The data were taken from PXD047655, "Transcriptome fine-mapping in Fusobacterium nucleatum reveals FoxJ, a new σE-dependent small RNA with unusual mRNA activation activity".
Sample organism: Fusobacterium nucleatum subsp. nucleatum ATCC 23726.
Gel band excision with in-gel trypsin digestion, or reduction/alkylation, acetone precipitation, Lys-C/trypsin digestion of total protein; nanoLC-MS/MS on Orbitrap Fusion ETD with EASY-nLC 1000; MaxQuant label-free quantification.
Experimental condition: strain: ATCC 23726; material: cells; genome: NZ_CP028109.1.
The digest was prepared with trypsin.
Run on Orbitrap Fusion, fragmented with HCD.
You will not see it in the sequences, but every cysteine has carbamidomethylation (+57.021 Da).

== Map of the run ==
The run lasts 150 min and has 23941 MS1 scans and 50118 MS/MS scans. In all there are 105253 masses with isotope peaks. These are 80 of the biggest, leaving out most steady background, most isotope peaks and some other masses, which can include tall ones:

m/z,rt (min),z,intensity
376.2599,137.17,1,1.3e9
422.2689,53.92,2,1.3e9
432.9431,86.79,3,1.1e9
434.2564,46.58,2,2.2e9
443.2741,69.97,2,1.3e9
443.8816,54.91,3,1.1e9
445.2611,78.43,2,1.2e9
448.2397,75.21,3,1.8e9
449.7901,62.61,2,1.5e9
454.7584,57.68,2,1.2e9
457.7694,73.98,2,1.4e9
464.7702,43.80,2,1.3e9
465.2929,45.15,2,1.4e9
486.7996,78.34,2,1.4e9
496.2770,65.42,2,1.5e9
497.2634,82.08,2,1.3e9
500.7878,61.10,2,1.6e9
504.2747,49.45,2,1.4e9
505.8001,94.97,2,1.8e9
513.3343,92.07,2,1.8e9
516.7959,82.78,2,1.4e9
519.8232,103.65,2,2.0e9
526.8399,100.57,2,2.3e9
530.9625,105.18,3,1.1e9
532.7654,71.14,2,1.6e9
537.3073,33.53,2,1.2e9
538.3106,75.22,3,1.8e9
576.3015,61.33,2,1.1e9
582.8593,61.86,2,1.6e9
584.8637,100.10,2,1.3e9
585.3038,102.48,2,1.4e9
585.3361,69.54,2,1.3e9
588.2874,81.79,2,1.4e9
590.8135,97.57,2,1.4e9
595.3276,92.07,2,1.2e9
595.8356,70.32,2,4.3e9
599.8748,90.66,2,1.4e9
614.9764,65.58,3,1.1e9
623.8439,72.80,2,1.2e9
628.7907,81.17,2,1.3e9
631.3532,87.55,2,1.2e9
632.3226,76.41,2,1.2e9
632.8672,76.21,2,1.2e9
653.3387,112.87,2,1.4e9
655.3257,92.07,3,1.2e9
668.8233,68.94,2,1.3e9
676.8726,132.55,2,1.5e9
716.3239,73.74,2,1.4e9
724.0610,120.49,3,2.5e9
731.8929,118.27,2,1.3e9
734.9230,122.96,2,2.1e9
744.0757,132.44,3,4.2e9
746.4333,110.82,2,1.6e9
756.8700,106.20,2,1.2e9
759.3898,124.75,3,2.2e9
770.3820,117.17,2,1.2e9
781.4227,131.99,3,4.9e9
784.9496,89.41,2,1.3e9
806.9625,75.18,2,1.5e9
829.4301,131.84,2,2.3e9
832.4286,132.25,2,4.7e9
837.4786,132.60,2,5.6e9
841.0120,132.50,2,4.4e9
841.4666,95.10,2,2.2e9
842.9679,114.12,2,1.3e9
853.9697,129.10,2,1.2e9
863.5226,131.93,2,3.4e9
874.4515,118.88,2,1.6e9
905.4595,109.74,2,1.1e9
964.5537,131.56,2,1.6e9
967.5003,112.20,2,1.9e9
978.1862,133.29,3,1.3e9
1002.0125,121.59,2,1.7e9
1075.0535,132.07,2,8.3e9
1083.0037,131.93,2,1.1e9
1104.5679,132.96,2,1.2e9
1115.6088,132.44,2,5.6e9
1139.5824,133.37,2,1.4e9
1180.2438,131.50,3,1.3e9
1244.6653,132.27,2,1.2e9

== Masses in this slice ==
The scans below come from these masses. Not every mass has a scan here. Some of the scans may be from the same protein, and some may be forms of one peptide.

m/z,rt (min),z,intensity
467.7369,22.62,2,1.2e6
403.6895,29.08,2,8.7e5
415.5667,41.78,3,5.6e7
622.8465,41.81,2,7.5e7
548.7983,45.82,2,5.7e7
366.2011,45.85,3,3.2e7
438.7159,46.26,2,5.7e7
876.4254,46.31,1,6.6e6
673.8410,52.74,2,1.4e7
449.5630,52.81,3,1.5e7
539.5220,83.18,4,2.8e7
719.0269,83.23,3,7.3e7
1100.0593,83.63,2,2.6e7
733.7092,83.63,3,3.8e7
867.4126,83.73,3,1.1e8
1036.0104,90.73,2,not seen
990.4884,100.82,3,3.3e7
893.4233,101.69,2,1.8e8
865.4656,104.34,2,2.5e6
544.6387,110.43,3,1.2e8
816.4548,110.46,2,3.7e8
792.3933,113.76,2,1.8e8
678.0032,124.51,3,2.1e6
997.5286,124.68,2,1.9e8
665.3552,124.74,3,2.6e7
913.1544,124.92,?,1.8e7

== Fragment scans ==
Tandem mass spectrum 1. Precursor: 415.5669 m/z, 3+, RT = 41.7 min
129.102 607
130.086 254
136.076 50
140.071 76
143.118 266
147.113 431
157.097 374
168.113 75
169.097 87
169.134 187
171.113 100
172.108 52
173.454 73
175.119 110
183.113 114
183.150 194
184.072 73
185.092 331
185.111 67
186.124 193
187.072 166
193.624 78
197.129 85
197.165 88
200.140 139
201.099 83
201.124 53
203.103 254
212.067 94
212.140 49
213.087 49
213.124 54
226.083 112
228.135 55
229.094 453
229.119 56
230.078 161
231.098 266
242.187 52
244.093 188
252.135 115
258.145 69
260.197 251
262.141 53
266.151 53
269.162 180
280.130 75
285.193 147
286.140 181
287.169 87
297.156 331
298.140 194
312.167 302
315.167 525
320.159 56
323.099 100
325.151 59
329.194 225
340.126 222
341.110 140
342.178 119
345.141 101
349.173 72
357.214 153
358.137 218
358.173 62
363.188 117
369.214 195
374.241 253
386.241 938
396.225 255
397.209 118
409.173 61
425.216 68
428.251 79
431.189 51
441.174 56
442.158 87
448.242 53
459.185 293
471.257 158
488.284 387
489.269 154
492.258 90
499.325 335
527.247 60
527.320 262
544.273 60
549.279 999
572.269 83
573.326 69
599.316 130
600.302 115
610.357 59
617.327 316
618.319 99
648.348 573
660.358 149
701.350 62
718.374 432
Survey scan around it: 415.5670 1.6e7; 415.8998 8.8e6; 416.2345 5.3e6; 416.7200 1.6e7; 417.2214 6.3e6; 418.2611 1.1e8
Best candidate: KGEVITENNIK 99%
Explained peaks: y1 147.11, y2 260.20, y3 374.24, y4 488.28, y5 617.33, y6 718.37, b2 186.12, b3 315.17, b5 527.32, y1-H2O 129.10, y1-NH3 130.09, y2-H2O 242.19, y3-NH3 357.21, y4-NH3 471.26, y5-H2O 599.32, y5-NH3 600.30, y6-NH3 701.35, b2-H2O 168.11, b2-NH3 169.10, b3-H2O 297.16, b3-NH3 298.14, b4-H2O 396.23, b4-NH3 397.21, b6-H2O 610.36, a3 287.17, a5 499.33, GEV internal 286.14, ENN-H2O internal 340.13, NNI internal 342.18, TEN internal 345.14, ENN internal 358.14, TENN internal 459.19

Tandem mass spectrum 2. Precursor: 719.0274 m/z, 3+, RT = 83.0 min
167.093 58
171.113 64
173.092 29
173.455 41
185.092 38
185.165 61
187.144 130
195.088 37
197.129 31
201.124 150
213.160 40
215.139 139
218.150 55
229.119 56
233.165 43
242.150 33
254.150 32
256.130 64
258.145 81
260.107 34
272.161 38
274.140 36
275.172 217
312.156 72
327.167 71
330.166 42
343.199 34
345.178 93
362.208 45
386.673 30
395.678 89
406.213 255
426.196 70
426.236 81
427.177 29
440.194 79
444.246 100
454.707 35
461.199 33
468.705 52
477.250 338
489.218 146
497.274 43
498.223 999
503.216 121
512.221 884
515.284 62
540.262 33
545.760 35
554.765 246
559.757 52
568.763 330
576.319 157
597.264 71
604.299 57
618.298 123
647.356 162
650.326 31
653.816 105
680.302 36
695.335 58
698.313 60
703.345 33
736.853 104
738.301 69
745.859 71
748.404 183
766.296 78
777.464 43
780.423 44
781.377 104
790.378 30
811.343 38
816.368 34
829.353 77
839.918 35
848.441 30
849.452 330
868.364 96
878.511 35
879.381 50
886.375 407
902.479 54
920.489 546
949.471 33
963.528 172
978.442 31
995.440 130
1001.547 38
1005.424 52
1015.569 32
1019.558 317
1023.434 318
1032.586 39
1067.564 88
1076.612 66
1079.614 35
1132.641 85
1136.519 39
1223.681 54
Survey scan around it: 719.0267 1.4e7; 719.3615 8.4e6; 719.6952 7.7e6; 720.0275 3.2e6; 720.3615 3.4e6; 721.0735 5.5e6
Best candidate: SGLSDHTMGHLVATTAVAMGAK 99%
Explained peaks: y2 218.15, y3 275.17, y4 406.21, y5 477.25, y6 576.32, y7 647.36, y8 748.40, y9 849.45, y10 920.49, y11 1019.56, y12 1132.64, y17++ 848.44, y19++ 949.47, b3 258.15, b4 345.18, b6 597.26, b7 698.31, b8 829.35, b9 886.38, b10 1023.43, b10++ 512.22, b11 1136.52, b11++ 568.76, b12++ 618.30, b13++ 653.82, b16++ 790.38, b17++ 839.92, y2-NH3 201.12, y10-H2O 902.48, y11-H2O 1001.55, b4-H2O 327.17, b7-H2O 680.30, b8-H2O 811.34, b9-H2O 868.36, b10-H2O 1005.42, b10-H2O++ 503.22, b11-H2O++ 559.76, b14-H2O++ 695.34, b15-H2O++ 745.86, b16-H2O++ 781.38, a10 995.44, GH-CO internal 167.09, GL internal 171.11, AT internal 173.09, LV-CO internal 185.17, GH internal 195.09, LV internal 213.16, AVA internal 242.15, VAT-H2O internal 254.15, ATT-H2O internal 256.13, AMG internal 260.11, VAT internal 272.16, ATT internal 274.14, TAVA internal 343.20, HTMG internal 427.18

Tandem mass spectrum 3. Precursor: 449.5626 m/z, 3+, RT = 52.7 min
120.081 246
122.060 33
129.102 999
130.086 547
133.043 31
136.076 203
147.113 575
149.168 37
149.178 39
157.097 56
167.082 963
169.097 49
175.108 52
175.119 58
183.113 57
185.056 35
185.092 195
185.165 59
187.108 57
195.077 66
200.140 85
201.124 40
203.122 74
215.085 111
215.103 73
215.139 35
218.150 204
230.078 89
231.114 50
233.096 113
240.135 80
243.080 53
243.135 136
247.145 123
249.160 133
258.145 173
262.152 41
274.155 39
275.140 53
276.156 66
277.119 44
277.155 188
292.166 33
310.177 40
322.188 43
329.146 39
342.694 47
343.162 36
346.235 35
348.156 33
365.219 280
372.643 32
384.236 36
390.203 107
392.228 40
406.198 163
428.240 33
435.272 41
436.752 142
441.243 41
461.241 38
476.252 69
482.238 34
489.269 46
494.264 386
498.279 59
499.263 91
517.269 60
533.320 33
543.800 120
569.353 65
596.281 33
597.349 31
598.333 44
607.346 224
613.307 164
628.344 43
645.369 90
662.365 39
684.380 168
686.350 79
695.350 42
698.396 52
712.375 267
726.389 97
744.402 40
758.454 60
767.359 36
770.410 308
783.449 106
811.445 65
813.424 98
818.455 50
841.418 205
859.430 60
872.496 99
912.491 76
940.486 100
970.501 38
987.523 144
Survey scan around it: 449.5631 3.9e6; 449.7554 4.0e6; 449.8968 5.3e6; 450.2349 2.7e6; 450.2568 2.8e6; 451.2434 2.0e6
Best candidate: EMVDNIRNVEK 99%
Explained peaks: y1 147.11, y2 276.16, y4 489.27, y5 645.37, y6 758.45, y7 872.50, y7++ 436.75, y8 987.52, y8++ 494.26, y9++ 543.80, y1-H2O 129.10, y1-NH3 130.09, y2-H2O 258.15, y5-NH3 628.34, y7-NH3++ 428.24, y8-NH3 970.50, b2-H2O 243.08, a2 233.10, VDN internal 329.15, DNI internal 343.16, NIR internal 384.24, NIRN internal 498.28, DNIR internal 499.26

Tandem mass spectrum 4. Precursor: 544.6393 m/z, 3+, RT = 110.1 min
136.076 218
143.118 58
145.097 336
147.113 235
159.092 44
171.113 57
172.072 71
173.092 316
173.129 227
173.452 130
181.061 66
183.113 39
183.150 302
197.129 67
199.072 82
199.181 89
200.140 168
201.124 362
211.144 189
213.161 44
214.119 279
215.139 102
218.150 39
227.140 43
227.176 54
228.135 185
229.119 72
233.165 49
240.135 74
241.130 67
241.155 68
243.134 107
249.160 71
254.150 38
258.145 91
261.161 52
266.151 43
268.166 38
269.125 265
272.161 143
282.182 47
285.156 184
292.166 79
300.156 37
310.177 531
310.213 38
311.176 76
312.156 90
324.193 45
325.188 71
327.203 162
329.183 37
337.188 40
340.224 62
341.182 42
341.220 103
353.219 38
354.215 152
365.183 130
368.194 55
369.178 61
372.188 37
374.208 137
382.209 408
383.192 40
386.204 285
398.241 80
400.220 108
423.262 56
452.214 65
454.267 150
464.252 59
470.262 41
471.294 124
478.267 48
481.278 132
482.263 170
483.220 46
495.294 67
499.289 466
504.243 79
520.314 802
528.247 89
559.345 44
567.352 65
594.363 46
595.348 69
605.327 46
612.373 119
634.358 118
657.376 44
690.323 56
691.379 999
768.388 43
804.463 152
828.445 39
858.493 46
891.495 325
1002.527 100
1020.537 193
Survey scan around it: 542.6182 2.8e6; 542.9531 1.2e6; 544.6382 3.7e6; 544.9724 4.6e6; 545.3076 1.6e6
Best candidate: TAVNLLESLGNPIYK 99%
Explained peaks: y1 147.11, y2 310.18, y3 423.26, y4 520.31, y5 634.36, y6 691.38, y7 804.46, y8 891.50, y9 1020.54, b2 173.09, b3 272.16, b4 386.20, b5 499.29, b6 612.37, b8 828.45, y2-H2O 292.17, y9-H2O 1002.53, b3-H2O 254.15, b4-H2O 368.19, b4-NH3 369.18, b5-H2O 481.28, b5-NH3 482.26, b6-H2O 594.36, b6-NH3 595.35, a2 145.10, a5 471.29, AV-CO internal 143.12, AV internal 171.11, GN internal 172.07, SL-CO internal 173.13, SL-H2O internal 183.11, PI-CO internal 183.15, LL-CO internal 199.18, NL-CO internal 200.14, SL internal 201.12, PI internal 211.14, VN internal 214.12, LE-CO internal 215.14, LL internal 227.18, NL internal 228.14, SLG-H2O internal 240.14, LE internal 243.13, SLG internal 258.15, GNP internal 269.13, AVN internal 285.16, NPI internal 325.19, VNL internal 327.20, NLL internal 341.22, SLGN internal 372.19, PIY internal 374.21, LGNP internal 382.21, AVNL internal 398.24, NLLE internal 470.26, immonium Y 136.08

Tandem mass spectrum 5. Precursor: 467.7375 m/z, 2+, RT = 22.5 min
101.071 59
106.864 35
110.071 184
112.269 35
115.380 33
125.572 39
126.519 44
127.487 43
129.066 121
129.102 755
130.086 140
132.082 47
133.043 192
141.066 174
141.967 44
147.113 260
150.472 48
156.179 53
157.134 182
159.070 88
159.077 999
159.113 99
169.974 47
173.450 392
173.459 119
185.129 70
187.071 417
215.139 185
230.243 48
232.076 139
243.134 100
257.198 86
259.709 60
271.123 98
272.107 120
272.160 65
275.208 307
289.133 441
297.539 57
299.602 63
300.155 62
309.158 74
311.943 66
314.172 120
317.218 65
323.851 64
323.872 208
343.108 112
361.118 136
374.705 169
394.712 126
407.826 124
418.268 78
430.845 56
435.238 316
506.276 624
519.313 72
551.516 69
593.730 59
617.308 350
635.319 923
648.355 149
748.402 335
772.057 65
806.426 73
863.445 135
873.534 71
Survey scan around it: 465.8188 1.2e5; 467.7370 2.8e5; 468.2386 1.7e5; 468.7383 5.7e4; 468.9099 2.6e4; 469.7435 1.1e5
Best candidate: DAIEACKK 99%
Explained peaks: y1 147.11, y2 275.21, y3 435.24, y4 506.28, y5 635.32, y6 748.40, y6++ 374.71, b2 187.07, b3 300.16, y1-H2O 129.10, y1-NH3 130.09, y2-H2O 257.20, y5-H2O 617.31, y5-H2O++ 309.16, a2 159.08, a3 272.16, AI-CO internal 157.13, AI internal 185.13, IE-CO internal 215.14, AC internal 232.08, IE internal 243.13, CK internal 289.13, AIE internal 314.17, EAC-H2O internal 343.11, EAC internal 361.12, immonium C(cam) 133.04

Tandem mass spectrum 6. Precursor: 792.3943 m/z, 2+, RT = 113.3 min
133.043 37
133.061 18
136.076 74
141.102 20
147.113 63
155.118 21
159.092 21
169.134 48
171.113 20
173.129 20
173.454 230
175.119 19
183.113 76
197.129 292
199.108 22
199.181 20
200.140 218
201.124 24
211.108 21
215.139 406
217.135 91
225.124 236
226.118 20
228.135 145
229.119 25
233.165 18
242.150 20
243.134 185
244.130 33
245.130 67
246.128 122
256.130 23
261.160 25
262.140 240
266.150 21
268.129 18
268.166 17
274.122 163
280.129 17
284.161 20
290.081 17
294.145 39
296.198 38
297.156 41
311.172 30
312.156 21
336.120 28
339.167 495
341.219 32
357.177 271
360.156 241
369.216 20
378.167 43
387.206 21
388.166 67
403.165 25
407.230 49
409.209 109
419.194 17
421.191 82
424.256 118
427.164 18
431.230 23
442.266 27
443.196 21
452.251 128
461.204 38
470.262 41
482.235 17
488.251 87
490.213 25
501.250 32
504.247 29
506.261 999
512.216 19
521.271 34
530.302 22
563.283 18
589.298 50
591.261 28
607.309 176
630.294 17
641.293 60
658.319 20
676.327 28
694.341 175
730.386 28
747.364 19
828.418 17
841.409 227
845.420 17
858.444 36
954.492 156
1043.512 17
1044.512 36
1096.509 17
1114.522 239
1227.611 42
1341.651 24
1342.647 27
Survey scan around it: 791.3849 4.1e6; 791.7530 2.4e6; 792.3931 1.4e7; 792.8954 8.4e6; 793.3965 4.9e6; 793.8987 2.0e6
Best candidate: ELNICLFSTPFDK 99%
Explained peaks: y1 147.11, y2 262.14, y3 409.21, y4 506.26, y5 607.31, y6 694.34, y7 841.41, y8 954.49, y9 1114.52, y10 1227.61, y11 1341.65, b2 243.13, b3 357.18, b4 470.26, b5 630.29, y2-H2O 244.13, y4-H2O 488.25, y5-H2O 589.30, y6-H2O 676.33, y9-H2O 1096.51, b2-H2O 225.12, b3-H2O 339.17, b4-H2O 452.25, a2 215.14, a4 442.27, TP-CO internal 171.11, TP internal 199.11, LN-CO internal 200.14, PF-CO internal 217.14, LN internal 228.14, LF-CO internal 233.17, PF internal 245.13, IC-CO internal 246.13, LF internal 261.16, IC internal 274.12, LNI internal 341.22, PFD internal 360.16, ICL internal 387.21, NIC internal 388.17, CLF internal 421.19, TPFD internal 461.20, LNIC internal 501.25, immonium C(cam) 133.04, y11 isotope 1342.65

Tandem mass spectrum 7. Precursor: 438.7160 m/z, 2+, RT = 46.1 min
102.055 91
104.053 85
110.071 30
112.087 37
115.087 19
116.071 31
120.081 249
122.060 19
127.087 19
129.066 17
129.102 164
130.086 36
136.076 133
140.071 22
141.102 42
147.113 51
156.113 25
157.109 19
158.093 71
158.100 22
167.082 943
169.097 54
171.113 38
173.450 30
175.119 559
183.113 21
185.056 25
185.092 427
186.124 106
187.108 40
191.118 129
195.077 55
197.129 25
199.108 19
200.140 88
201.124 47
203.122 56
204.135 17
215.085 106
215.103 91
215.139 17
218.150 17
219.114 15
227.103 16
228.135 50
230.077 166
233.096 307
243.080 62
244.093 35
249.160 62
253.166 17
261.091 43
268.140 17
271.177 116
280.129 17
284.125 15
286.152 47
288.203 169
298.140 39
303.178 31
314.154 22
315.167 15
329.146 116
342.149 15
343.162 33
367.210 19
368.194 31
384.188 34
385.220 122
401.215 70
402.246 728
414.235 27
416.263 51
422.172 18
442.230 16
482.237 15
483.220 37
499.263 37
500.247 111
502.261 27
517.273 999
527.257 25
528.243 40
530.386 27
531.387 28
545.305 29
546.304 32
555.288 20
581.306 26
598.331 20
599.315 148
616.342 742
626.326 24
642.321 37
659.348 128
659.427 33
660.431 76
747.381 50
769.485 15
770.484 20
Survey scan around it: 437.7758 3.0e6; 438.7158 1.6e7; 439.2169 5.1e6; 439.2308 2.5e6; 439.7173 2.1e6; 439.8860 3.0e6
Compared with scan 3, this peptide measures about 470.25 Da lighter. Shifted by that mass: scan 3's y5 to 175.12 (y1 here), y6 to 288.20 (y2 here), y7 to 402.25 (y3 here), y8 to 517.27 (y4 here).
Best candidate: EMVDNIR 99%
Explained peaks: y1 175.12, y2 288.20, y3 402.25, y4 517.27, y5 616.34, y6 747.38, b2 261.09, y1-H2O 157.11, y1-NH3 158.09, y2-NH3 271.18, y3-NH3 385.22, y4-H2O 499.26, y4-NH3 500.25, y5-H2O 598.33, y5-NH3 599.32, b2-H2O 243.08, b3-H2O 342.15, a1 102.06, a2 233.10, VD-CO internal 187.11, NI-CO internal 200.14, VD internal 215.10, NI internal 228.14, DN internal 230.08, VDN internal 329.15, DNI internal 343.16, VDNI internal 442.23, immonium M 104.05, immonium R-NH3 112.09

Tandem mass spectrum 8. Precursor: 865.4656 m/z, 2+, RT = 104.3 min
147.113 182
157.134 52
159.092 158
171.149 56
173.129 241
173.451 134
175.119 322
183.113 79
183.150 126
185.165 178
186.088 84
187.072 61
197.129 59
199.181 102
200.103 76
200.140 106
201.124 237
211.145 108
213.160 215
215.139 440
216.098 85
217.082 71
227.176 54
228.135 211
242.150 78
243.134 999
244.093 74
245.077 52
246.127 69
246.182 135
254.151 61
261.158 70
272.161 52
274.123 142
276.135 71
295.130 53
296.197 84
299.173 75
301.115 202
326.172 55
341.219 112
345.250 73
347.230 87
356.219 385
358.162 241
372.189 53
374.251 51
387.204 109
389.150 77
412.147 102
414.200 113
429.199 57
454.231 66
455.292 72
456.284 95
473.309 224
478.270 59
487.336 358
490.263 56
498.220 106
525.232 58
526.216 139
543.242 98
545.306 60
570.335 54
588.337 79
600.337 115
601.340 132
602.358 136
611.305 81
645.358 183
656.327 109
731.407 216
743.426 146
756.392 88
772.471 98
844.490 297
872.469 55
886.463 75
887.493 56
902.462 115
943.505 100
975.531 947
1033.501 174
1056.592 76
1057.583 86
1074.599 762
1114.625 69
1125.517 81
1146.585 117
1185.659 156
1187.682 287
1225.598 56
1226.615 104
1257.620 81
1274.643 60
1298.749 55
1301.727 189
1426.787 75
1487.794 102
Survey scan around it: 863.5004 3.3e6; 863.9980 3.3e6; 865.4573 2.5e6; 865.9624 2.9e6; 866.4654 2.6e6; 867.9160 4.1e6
Best candidate: LEDANLVMIEDLAKR 99%
Explained peaks: y1 175.12, y3 374.25, y4 487.34, y5 602.36, y6 731.41, y7 844.49, y8 975.53, y9 1074.60, y10 1187.68, y11 1301.73, y13 1487.79, b2 243.13, b3 358.16, b4 429.20, b5 543.24, b6 656.33, y9-H2O 1056.59, y9-NH3 1057.58, b5-H2O 525.23, b5-NH3 526.22, a2 215.14, LV-CO internal 185.17, AN internal 186.09, DA internal 187.07, AK internal 200.14, LV internal 213.16, ED-CO internal 217.08, NL internal 228.14, ED internal 245.08, ANL internal 299.17, DAN internal 301.12, DANL internal 414.20
Probably mixed in: LELVQLMEQGDQVVK (2+), giving y1 147.11, y2 246.18, y3 345.25, b3 356.22, y4 473.31, y5 588.34, y6 645.36, y8 902.46, y9 1033.50, y10 1146.59, y11 1274.64

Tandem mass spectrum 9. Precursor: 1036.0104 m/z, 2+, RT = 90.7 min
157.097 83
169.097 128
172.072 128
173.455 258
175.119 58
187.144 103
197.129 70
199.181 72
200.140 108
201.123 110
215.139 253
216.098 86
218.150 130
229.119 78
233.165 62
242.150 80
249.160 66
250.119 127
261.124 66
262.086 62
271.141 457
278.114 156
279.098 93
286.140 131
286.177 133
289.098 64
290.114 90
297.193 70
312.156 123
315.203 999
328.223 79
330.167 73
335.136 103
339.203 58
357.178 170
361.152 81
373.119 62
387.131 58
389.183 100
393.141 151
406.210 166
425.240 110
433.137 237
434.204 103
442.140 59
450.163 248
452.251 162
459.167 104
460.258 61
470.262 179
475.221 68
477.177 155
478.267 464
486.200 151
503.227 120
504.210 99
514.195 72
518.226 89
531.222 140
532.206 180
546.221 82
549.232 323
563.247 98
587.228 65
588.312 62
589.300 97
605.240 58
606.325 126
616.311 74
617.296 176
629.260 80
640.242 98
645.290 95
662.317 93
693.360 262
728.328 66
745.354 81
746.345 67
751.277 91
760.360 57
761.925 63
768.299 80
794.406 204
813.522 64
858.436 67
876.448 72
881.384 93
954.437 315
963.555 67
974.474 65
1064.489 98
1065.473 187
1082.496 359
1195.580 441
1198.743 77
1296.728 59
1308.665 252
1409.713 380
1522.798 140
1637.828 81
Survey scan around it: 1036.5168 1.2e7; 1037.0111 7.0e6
Best candidate: VGNYDITLLQCTSQYPAK 99%
Explained peaks: y2 218.15, y3 315.20, y4 478.27, y5 606.33, y6 693.36, y7 794.41, y8 954.44, y9 1082.50, y10 1195.58, y11 1308.67, y12 1409.71, y13 1522.80, y14 1637.83, b2 157.10, b3 271.14, b4 434.20, b5 549.23, b6 662.32, b8 876.45, y2-H2O 200.14, y2-NH3 201.12, y3-H2O 297.19, y4-H2O 460.26, y5-NH3 589.30, y9-H2O 1064.49, y9-NH3 1065.47, b5-H2O 531.22, b5-NH3 532.21, b6-NH3 645.29, b7-H2O 745.35, b7-NH3 746.35, b8-H2O 858.44, a4 406.21, PA internal 169.10, GN internal 172.07, IT-CO internal 187.14, IT-H2O internal 197.13, IT internal 215.14, SQ internal 216.10, DI internal 229.12, LQ internal 242.15, NY-CO internal 250.12, YP internal 261.12, CT internal 262.09, NY internal 278.11, YD internal 279.10, QC internal 289.10, DIT-H2O internal 312.16, ITL internal 328.22, DIT internal 330.17, GNY internal 335.14, QYP internal 389.18, NYD internal 393.14, GNYD internal 450.16, QCTS internal 477.18, LQCT internal 503.23

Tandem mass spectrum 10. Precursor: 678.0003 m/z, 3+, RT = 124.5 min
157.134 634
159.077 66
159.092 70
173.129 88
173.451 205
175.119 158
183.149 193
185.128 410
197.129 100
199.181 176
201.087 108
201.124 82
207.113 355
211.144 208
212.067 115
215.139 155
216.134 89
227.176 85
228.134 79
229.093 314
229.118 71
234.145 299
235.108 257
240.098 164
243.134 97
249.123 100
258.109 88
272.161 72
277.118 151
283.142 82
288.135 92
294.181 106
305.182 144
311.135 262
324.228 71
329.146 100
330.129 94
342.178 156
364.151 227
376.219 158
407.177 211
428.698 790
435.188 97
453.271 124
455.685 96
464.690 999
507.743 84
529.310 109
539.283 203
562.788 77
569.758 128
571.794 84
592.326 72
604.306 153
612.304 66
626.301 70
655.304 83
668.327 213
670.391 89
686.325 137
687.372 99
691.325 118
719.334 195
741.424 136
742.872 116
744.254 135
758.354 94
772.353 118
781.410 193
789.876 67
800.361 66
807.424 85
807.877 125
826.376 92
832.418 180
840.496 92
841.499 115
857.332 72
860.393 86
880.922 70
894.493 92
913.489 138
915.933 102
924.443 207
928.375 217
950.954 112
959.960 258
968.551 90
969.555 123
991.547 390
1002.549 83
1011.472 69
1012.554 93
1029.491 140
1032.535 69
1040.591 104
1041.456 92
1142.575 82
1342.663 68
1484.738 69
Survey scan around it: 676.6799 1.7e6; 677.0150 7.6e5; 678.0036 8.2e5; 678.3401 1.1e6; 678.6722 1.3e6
Best candidate: IASFEINDIPLIEYAASK and a calcium ion in place of two protons (+37.947 Da), position not fixed by the fragments 90%
Explained peaks: y2 234.15, y3 305.18, y4 376.22, y5 539.28, y6 668.33, y7 781.41, y8 894.49, y9 991.55, y12++ 686.33, y13 1484.74, y13++ 742.87, y15++ 880.92, y16++ 924.44, y17++ 959.96, b2 185.13, b3 272.16, b8 928.38, b9 1041.46, y2-H2O 216.13, y16-NH3++ 915.93, y17-H2O++ 950.95, a2 157.13, IPL internal 324.23, SFE internal 364.15, ASFE internal 435.19, PLIE internal 453.27, PLIEYA internal 687.37

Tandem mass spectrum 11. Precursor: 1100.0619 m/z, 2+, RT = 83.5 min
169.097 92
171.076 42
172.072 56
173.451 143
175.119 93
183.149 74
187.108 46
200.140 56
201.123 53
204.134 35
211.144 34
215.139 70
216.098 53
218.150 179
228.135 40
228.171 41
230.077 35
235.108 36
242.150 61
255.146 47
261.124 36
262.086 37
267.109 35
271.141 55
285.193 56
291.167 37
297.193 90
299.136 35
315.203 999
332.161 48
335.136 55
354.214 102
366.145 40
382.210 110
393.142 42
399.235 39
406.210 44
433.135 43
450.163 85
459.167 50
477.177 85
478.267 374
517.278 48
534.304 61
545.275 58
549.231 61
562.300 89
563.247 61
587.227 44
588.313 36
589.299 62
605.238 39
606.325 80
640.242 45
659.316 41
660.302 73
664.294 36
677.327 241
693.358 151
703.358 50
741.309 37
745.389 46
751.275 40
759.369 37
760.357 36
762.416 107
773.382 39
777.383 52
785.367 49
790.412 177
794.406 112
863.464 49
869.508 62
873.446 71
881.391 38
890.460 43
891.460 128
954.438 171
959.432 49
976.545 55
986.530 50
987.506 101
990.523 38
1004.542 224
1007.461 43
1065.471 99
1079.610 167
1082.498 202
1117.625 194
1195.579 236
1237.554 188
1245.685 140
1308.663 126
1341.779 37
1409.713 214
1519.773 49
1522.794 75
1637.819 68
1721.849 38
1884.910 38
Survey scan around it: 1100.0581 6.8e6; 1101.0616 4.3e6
Against scan 9, this peptide measures about 128.10 Da heavier. Shared peaks include scan 9's y7, y8, y9, y10, y11, y12, y13 and y14. Shifted by that mass: that scan's b2 to 285.19 (b3 here), b3 to 399.24 (b4 here), b4 to 562.30 (b5 here), b5 to 677.33 (b6 here), b6 to 790.41 (b7 here).
Best candidate: KVGNYDITLLQCTSQYPAK 99%
Explained peaks: y2 218.15, y3 315.20, y4 478.27, y5 606.33, y6 693.36, y7 794.41, y8 954.44, y9 1082.50, y10 1195.58, y11 1308.66, y12 1409.71, y13 1522.79, y14 1637.82, b2 228.17, b3 285.19, b4 399.24, b5 562.30, b6 677.33, b7 790.41, b8 891.46, b9 1004.54, b10 1117.63, b11 1245.69, b12++ 703.36, b15 1721.85, b16 1884.91, y2-H2O 200.14, y2-NH3 201.12, y3-H2O 297.19, y5-NH3 589.30, y7-NH3 777.38, y9-NH3 1065.47, b2-NH3 211.14, b4-NH3 382.21, b5-NH3 545.28, b6-H2O 659.32, b6-NH3 660.30, b7-NH3 773.38, b8-H2O 873.45, b9-H2O 986.53, a5 534.30, a7 762.42, a8 863.46, a9 976.55, PA internal 169.10, GN internal 172.07, IT internal 215.14, SQ internal 216.10, LQ internal 242.15, YP internal 261.12, CT internal 262.09, VGN internal 271.14, YPA internal 332.16, GNY internal 335.14, NYD internal 393.14, GNYD internal 450.16, QCTS internal 477.18

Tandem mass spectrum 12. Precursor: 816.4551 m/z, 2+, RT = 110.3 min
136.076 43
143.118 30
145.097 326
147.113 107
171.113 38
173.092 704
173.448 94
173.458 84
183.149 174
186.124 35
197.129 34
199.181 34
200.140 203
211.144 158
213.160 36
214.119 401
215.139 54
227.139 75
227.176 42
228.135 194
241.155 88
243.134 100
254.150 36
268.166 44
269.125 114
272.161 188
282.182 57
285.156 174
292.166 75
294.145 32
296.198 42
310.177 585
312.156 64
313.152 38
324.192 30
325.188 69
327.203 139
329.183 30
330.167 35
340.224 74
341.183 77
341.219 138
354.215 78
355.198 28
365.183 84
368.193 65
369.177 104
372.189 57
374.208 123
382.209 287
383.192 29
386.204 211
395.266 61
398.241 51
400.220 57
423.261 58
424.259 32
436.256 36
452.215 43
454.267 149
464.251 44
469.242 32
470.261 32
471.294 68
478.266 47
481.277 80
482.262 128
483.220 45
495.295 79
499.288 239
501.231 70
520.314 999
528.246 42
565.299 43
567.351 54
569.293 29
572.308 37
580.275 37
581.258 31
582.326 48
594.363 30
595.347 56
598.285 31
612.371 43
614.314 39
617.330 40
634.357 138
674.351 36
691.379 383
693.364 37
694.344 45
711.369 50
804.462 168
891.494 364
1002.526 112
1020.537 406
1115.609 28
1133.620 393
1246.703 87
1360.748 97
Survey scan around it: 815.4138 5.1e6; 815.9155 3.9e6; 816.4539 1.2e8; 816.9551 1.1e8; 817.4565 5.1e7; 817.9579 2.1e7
The same neutral mass as scan 4, in a different charge state and at about the same time. Shared peaks include that scan's y2, y3, y4, y5, y6, y7, y8 and y9.
Best candidate: TAVNLLESLGNPIYK 99%
Explained peaks: y1 147.11, y2 310.18, y3 423.26, y4 520.31, y5 634.36, y6 691.38, y7 804.46, y8 891.49, y9 1020.54, y10 1133.62, y11 1246.70, y12 1360.75, b2 173.09, b3 272.16, b4 386.20, b5 499.29, b6 612.37, y2-H2O 292.17, y5-NH3 617.33, y6-NH3 674.35, y9-H2O 1002.53, y10-H2O 1115.61, b3-H2O 254.15, b4-H2O 368.19, b4-NH3 369.18, b5-H2O 481.28, b5-NH3 482.26, b6-H2O 594.36, b6-NH3 595.35, a2 145.10, a5 471.29, AV-CO internal 143.12, AV internal 171.11, PI-CO internal 183.15, VN-CO internal 186.12, LL-CO internal 199.18, NL-CO internal 200.14, PI internal 211.14, VN internal 214.12, LE-CO internal 215.14, LL internal 227.18, NL internal 228.14, LE internal 243.13, GNP internal 269.13, AVN internal 285.16, LES-H2O internal 312.16, NPI internal 325.19, VNL internal 327.20, LES internal 330.17, NLL internal 341.22, SLGN internal 372.19, PIY internal 374.21, LGNP internal 382.21, AVNL internal 398.24, NLLE internal 470.26, immonium Y 136.08

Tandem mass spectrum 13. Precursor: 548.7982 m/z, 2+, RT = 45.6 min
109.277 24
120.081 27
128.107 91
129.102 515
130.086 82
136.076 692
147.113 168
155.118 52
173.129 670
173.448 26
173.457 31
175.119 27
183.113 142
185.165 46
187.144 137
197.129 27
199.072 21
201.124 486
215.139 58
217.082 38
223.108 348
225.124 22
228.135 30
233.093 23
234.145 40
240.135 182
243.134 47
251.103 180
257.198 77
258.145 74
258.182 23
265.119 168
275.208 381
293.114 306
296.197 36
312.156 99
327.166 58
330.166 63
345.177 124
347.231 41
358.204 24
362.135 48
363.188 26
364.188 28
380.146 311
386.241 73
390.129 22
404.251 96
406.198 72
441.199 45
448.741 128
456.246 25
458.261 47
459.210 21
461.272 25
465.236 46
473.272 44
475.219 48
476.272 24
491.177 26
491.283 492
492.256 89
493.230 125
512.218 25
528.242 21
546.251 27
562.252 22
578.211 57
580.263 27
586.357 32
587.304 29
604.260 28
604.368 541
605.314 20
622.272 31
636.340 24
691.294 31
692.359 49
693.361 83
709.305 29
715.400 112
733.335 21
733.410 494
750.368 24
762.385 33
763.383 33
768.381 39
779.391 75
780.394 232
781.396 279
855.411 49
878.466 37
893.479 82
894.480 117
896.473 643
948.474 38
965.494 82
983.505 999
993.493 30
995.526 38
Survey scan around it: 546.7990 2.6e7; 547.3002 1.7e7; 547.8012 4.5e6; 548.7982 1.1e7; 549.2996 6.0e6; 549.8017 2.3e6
Best candidate: ISYEISEKK 99%
Explained peaks: y1 147.11, y2 275.21, y3 404.25, y4 491.28, y5 604.37, y6 733.41, y7 896.47, y7++ 448.74, y8 983.51, y8++ 492.26, b2 201.12, b3 364.19, b4 493.23, y1-H2O 129.10, y1-NH3 130.09, y2-H2O 257.20, y2-NH3 258.18, y3-H2O 386.24, y4-H2O 473.27, y5-H2O 586.36, y6-H2O 715.40, y6-H2O++ 358.20, y7-H2O 878.47, y8-H2O 965.49, b2-H2O 183.11, b4-H2O 475.22, a2 173.13, a4 465.24, SE-H2O internal 199.07, EI-CO internal 215.14, SE internal 217.08, SY-CO internal 223.11, EI-H2O internal 225.12, SY-H2O internal 233.09, EK-H2O internal 240.14, EI internal 243.13, SY internal 251.10, EK internal 258.15, YE-CO internal 265.12, YE internal 293.11, EIS-H2O internal 312.16, SEK-H2O internal 327.17, EIS internal 330.17, SEK internal 345.18, SYE-H2O internal 362.14, SYE internal 380.15, YEI internal 406.20, ISEK internal 458.26, EISE internal 459.21, immonium Y 136.08

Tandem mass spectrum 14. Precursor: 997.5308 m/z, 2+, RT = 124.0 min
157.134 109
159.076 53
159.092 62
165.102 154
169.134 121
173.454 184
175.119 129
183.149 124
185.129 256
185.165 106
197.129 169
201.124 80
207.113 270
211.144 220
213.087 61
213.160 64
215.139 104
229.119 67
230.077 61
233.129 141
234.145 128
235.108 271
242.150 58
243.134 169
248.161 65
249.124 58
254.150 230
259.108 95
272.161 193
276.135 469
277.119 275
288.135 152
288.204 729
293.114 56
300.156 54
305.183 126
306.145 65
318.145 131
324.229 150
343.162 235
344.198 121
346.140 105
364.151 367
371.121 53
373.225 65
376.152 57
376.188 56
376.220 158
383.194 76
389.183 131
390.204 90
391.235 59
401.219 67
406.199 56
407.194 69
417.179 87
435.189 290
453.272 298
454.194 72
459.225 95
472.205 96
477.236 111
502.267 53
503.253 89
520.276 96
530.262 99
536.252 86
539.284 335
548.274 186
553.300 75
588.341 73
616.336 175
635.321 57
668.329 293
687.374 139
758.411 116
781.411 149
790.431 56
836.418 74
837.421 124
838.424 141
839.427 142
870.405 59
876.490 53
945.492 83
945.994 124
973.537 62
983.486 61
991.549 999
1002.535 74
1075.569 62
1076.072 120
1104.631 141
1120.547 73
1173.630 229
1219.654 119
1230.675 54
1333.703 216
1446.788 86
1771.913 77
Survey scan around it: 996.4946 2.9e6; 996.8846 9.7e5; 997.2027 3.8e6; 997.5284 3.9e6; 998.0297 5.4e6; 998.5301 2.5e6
Against scan 10, this peptide measures about 37.93 Da lighter. The peaks in common include that scan's b3, y2, y3, y4, y5, y6, y7 and y9. Moved by the same mass: scan 10's y13 to 1446.79.
Best candidate: IASFEINDIPLIEYAASK 99%
Explained peaks: y2 234.15, y3 305.18, y4 376.22, y5 539.28, y6 668.33, y7 781.41, y9 991.55, y10 1104.63, y11 1219.65, y12 1333.70, y13 1446.79, b2 185.13, b3 272.16, b5 548.27, y8-H2O 876.49, y9-H2O 973.54, b3-H2O 254.15, b4-H2O 401.22, b5-H2O 530.26, a2 157.13, a5 520.28, ASF-H2O internal 288.14, ASF internal 306.15, IPL internal 324.23, IND internal 343.16, SFE-H2O internal 346.14, SFE internal 364.15, FEI internal 390.20, IEY internal 406.20, ASFE internal 435.19, PLIE internal 453.27, EIND internal 472.21, SFEI internal 477.24, PLIEY internal 616.34, PLIEYA internal 687.37

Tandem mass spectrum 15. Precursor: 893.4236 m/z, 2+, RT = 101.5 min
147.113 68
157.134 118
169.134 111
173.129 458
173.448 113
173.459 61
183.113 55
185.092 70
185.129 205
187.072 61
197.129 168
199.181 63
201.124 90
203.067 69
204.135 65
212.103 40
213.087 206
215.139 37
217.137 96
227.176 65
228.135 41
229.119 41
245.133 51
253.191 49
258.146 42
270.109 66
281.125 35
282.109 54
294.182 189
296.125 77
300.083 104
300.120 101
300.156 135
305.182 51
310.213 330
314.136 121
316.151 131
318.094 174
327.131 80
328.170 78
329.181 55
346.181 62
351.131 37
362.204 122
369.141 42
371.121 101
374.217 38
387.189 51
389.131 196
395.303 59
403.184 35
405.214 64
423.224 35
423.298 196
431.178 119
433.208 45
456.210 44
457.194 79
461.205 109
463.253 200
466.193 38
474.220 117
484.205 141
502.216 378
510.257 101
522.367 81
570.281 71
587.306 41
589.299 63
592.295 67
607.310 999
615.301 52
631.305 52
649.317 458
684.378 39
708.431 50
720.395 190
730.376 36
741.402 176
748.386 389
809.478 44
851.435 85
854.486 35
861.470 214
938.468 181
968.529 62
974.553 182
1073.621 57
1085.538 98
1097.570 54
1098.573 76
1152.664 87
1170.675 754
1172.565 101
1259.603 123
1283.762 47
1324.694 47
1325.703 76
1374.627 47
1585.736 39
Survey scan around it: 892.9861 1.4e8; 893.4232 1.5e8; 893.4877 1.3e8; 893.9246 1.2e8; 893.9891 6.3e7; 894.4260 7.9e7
Best candidate: SIGGPDSSFSMLPSEFK 99%
Explained peaks: y1 147.11, y2 294.18, y3 423.22, y4 510.26, y5 607.31, y6 720.40, y7 851.44, y8 938.47, y9 1085.54, y10 1172.57, y11 1259.60, y12 1374.63, y15 1585.74, b2 201.12, b3 258.15, y3-H2O 405.21, y5-H2O 589.30, b2-H2O 183.11, a2 173.13, GGP internal 212.10, IGG internal 228.14, GPD internal 270.11, PDS-H2O internal 282.11, PSE-H2O internal 296.13, PDS internal 300.12, PSE internal 314.14, GGPD internal 327.13, PSEF internal 461.21
Probably mixed in: IADSDLPVLIVGETGTGK (2+), giving b2 185.13, y2 204.14, b3 300.16, y3 305.18, y4 362.20, b4 387.19, y5 463.25, b5 502.22, y6 592.30, b6 615.30, y7 649.32, y8 748.39, y9 861.47, y10 974.55, y11 1073.62, y12 1170.68, y13 1283.76

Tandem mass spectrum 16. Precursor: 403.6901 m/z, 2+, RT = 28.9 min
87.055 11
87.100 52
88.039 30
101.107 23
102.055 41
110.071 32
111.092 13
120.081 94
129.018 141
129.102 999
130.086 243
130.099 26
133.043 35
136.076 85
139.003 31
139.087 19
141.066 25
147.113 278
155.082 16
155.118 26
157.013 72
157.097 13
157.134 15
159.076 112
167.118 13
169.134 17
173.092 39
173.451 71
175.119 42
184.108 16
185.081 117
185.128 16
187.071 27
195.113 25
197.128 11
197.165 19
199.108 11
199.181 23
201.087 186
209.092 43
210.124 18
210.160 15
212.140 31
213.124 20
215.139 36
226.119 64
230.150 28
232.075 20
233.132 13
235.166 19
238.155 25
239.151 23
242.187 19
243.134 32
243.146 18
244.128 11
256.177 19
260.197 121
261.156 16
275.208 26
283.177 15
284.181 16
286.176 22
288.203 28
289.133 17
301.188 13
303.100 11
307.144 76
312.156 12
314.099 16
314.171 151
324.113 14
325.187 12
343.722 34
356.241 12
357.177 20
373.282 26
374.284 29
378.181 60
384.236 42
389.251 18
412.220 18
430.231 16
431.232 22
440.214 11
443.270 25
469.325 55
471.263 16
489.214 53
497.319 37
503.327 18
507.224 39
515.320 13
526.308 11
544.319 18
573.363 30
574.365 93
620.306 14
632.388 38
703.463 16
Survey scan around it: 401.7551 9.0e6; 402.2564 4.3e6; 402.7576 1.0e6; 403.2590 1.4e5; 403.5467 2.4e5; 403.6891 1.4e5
Compared with scan 5, this peptide measures about 128.09 Da lighter. Shared peaks include that scan's b2 and y1. Shifted by that mass: scan 5's y3 to 307.14 (y2 here), y4 to 378.18 (y3 here), y5 to 507.22 (y4 here), y6 to 620.31 (y5 here).
Best candidate: DAIEACK 99%
Explained peaks: y1 147.11, y2 307.14, y3 378.18, y4 507.22, y5 620.31, b2 187.07, y1-H2O 129.10, y1-NH3 130.09, y2-H2O 289.13, y4-H2O 489.21, a1 88.04, a2 159.08, immonium K 101.11, immonium E 102.06, immonium C(cam) 133.04

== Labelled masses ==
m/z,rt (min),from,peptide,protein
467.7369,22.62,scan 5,DAIEACKK,pseI
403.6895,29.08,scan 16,DAIEACK,pseI
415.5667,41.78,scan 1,KGEVITENNIK,pseI
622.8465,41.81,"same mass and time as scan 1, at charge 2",KGEVITENNIK,pseI
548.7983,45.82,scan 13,ISYEISEKK,pseI
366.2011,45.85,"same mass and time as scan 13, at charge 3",ISYEISEKK,pseI
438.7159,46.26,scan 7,EMVDNIR,pseI
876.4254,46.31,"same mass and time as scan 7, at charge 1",EMVDNIR,pseI
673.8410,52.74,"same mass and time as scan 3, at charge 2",EMVDNIRNVEK,pseI
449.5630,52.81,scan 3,EMVDNIRNVEK,pseI
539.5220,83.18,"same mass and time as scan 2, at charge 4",SGLSDHTMGHLVATTAVAMGAK,pseI
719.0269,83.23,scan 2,SGLSDHTMGHLVATTAVAMGAK,pseI
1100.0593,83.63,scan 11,KVGNYDITLLQCTSQYPAK,pseI
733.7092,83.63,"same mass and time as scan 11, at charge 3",KVGNYDITLLQCTSQYPAK,pseI
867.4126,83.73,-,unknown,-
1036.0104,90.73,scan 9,VGNYDITLLQCTSQYPAK,pseI
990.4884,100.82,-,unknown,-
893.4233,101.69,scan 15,SIGGPDSSFSMLPSEFK,pseI
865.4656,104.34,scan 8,LEDANLVMIEDLAKR,pseI
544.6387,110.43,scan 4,TAVNLLESLGNPIYK,pseI
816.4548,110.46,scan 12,TAVNLLESLGNPIYK,pseI
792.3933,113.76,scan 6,ELNICLFSTPFDK,pseI
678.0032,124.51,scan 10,IASFEINDIPLIEYAASK with a calcium ion in place of two protons (+37.947 Da); the site is not settled,pseI
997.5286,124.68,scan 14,IASFEINDIPLIEYAASK,pseI
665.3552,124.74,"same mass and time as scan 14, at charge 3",IASFEINDIPLIEYAASK,pseI
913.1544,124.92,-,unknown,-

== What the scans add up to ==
- Scans 1, 2, 3, 4, 5, 6, 7, 8, 9, 10, 11, 12, 13, 14, 15 and 16: 14 peptides of Pseudaminic acid synthase (pseI, D5RFF8). These scans cover residues 258-303, 321-361, 366-387, 398-425, 430-438 and 456-466 of its 508 residues.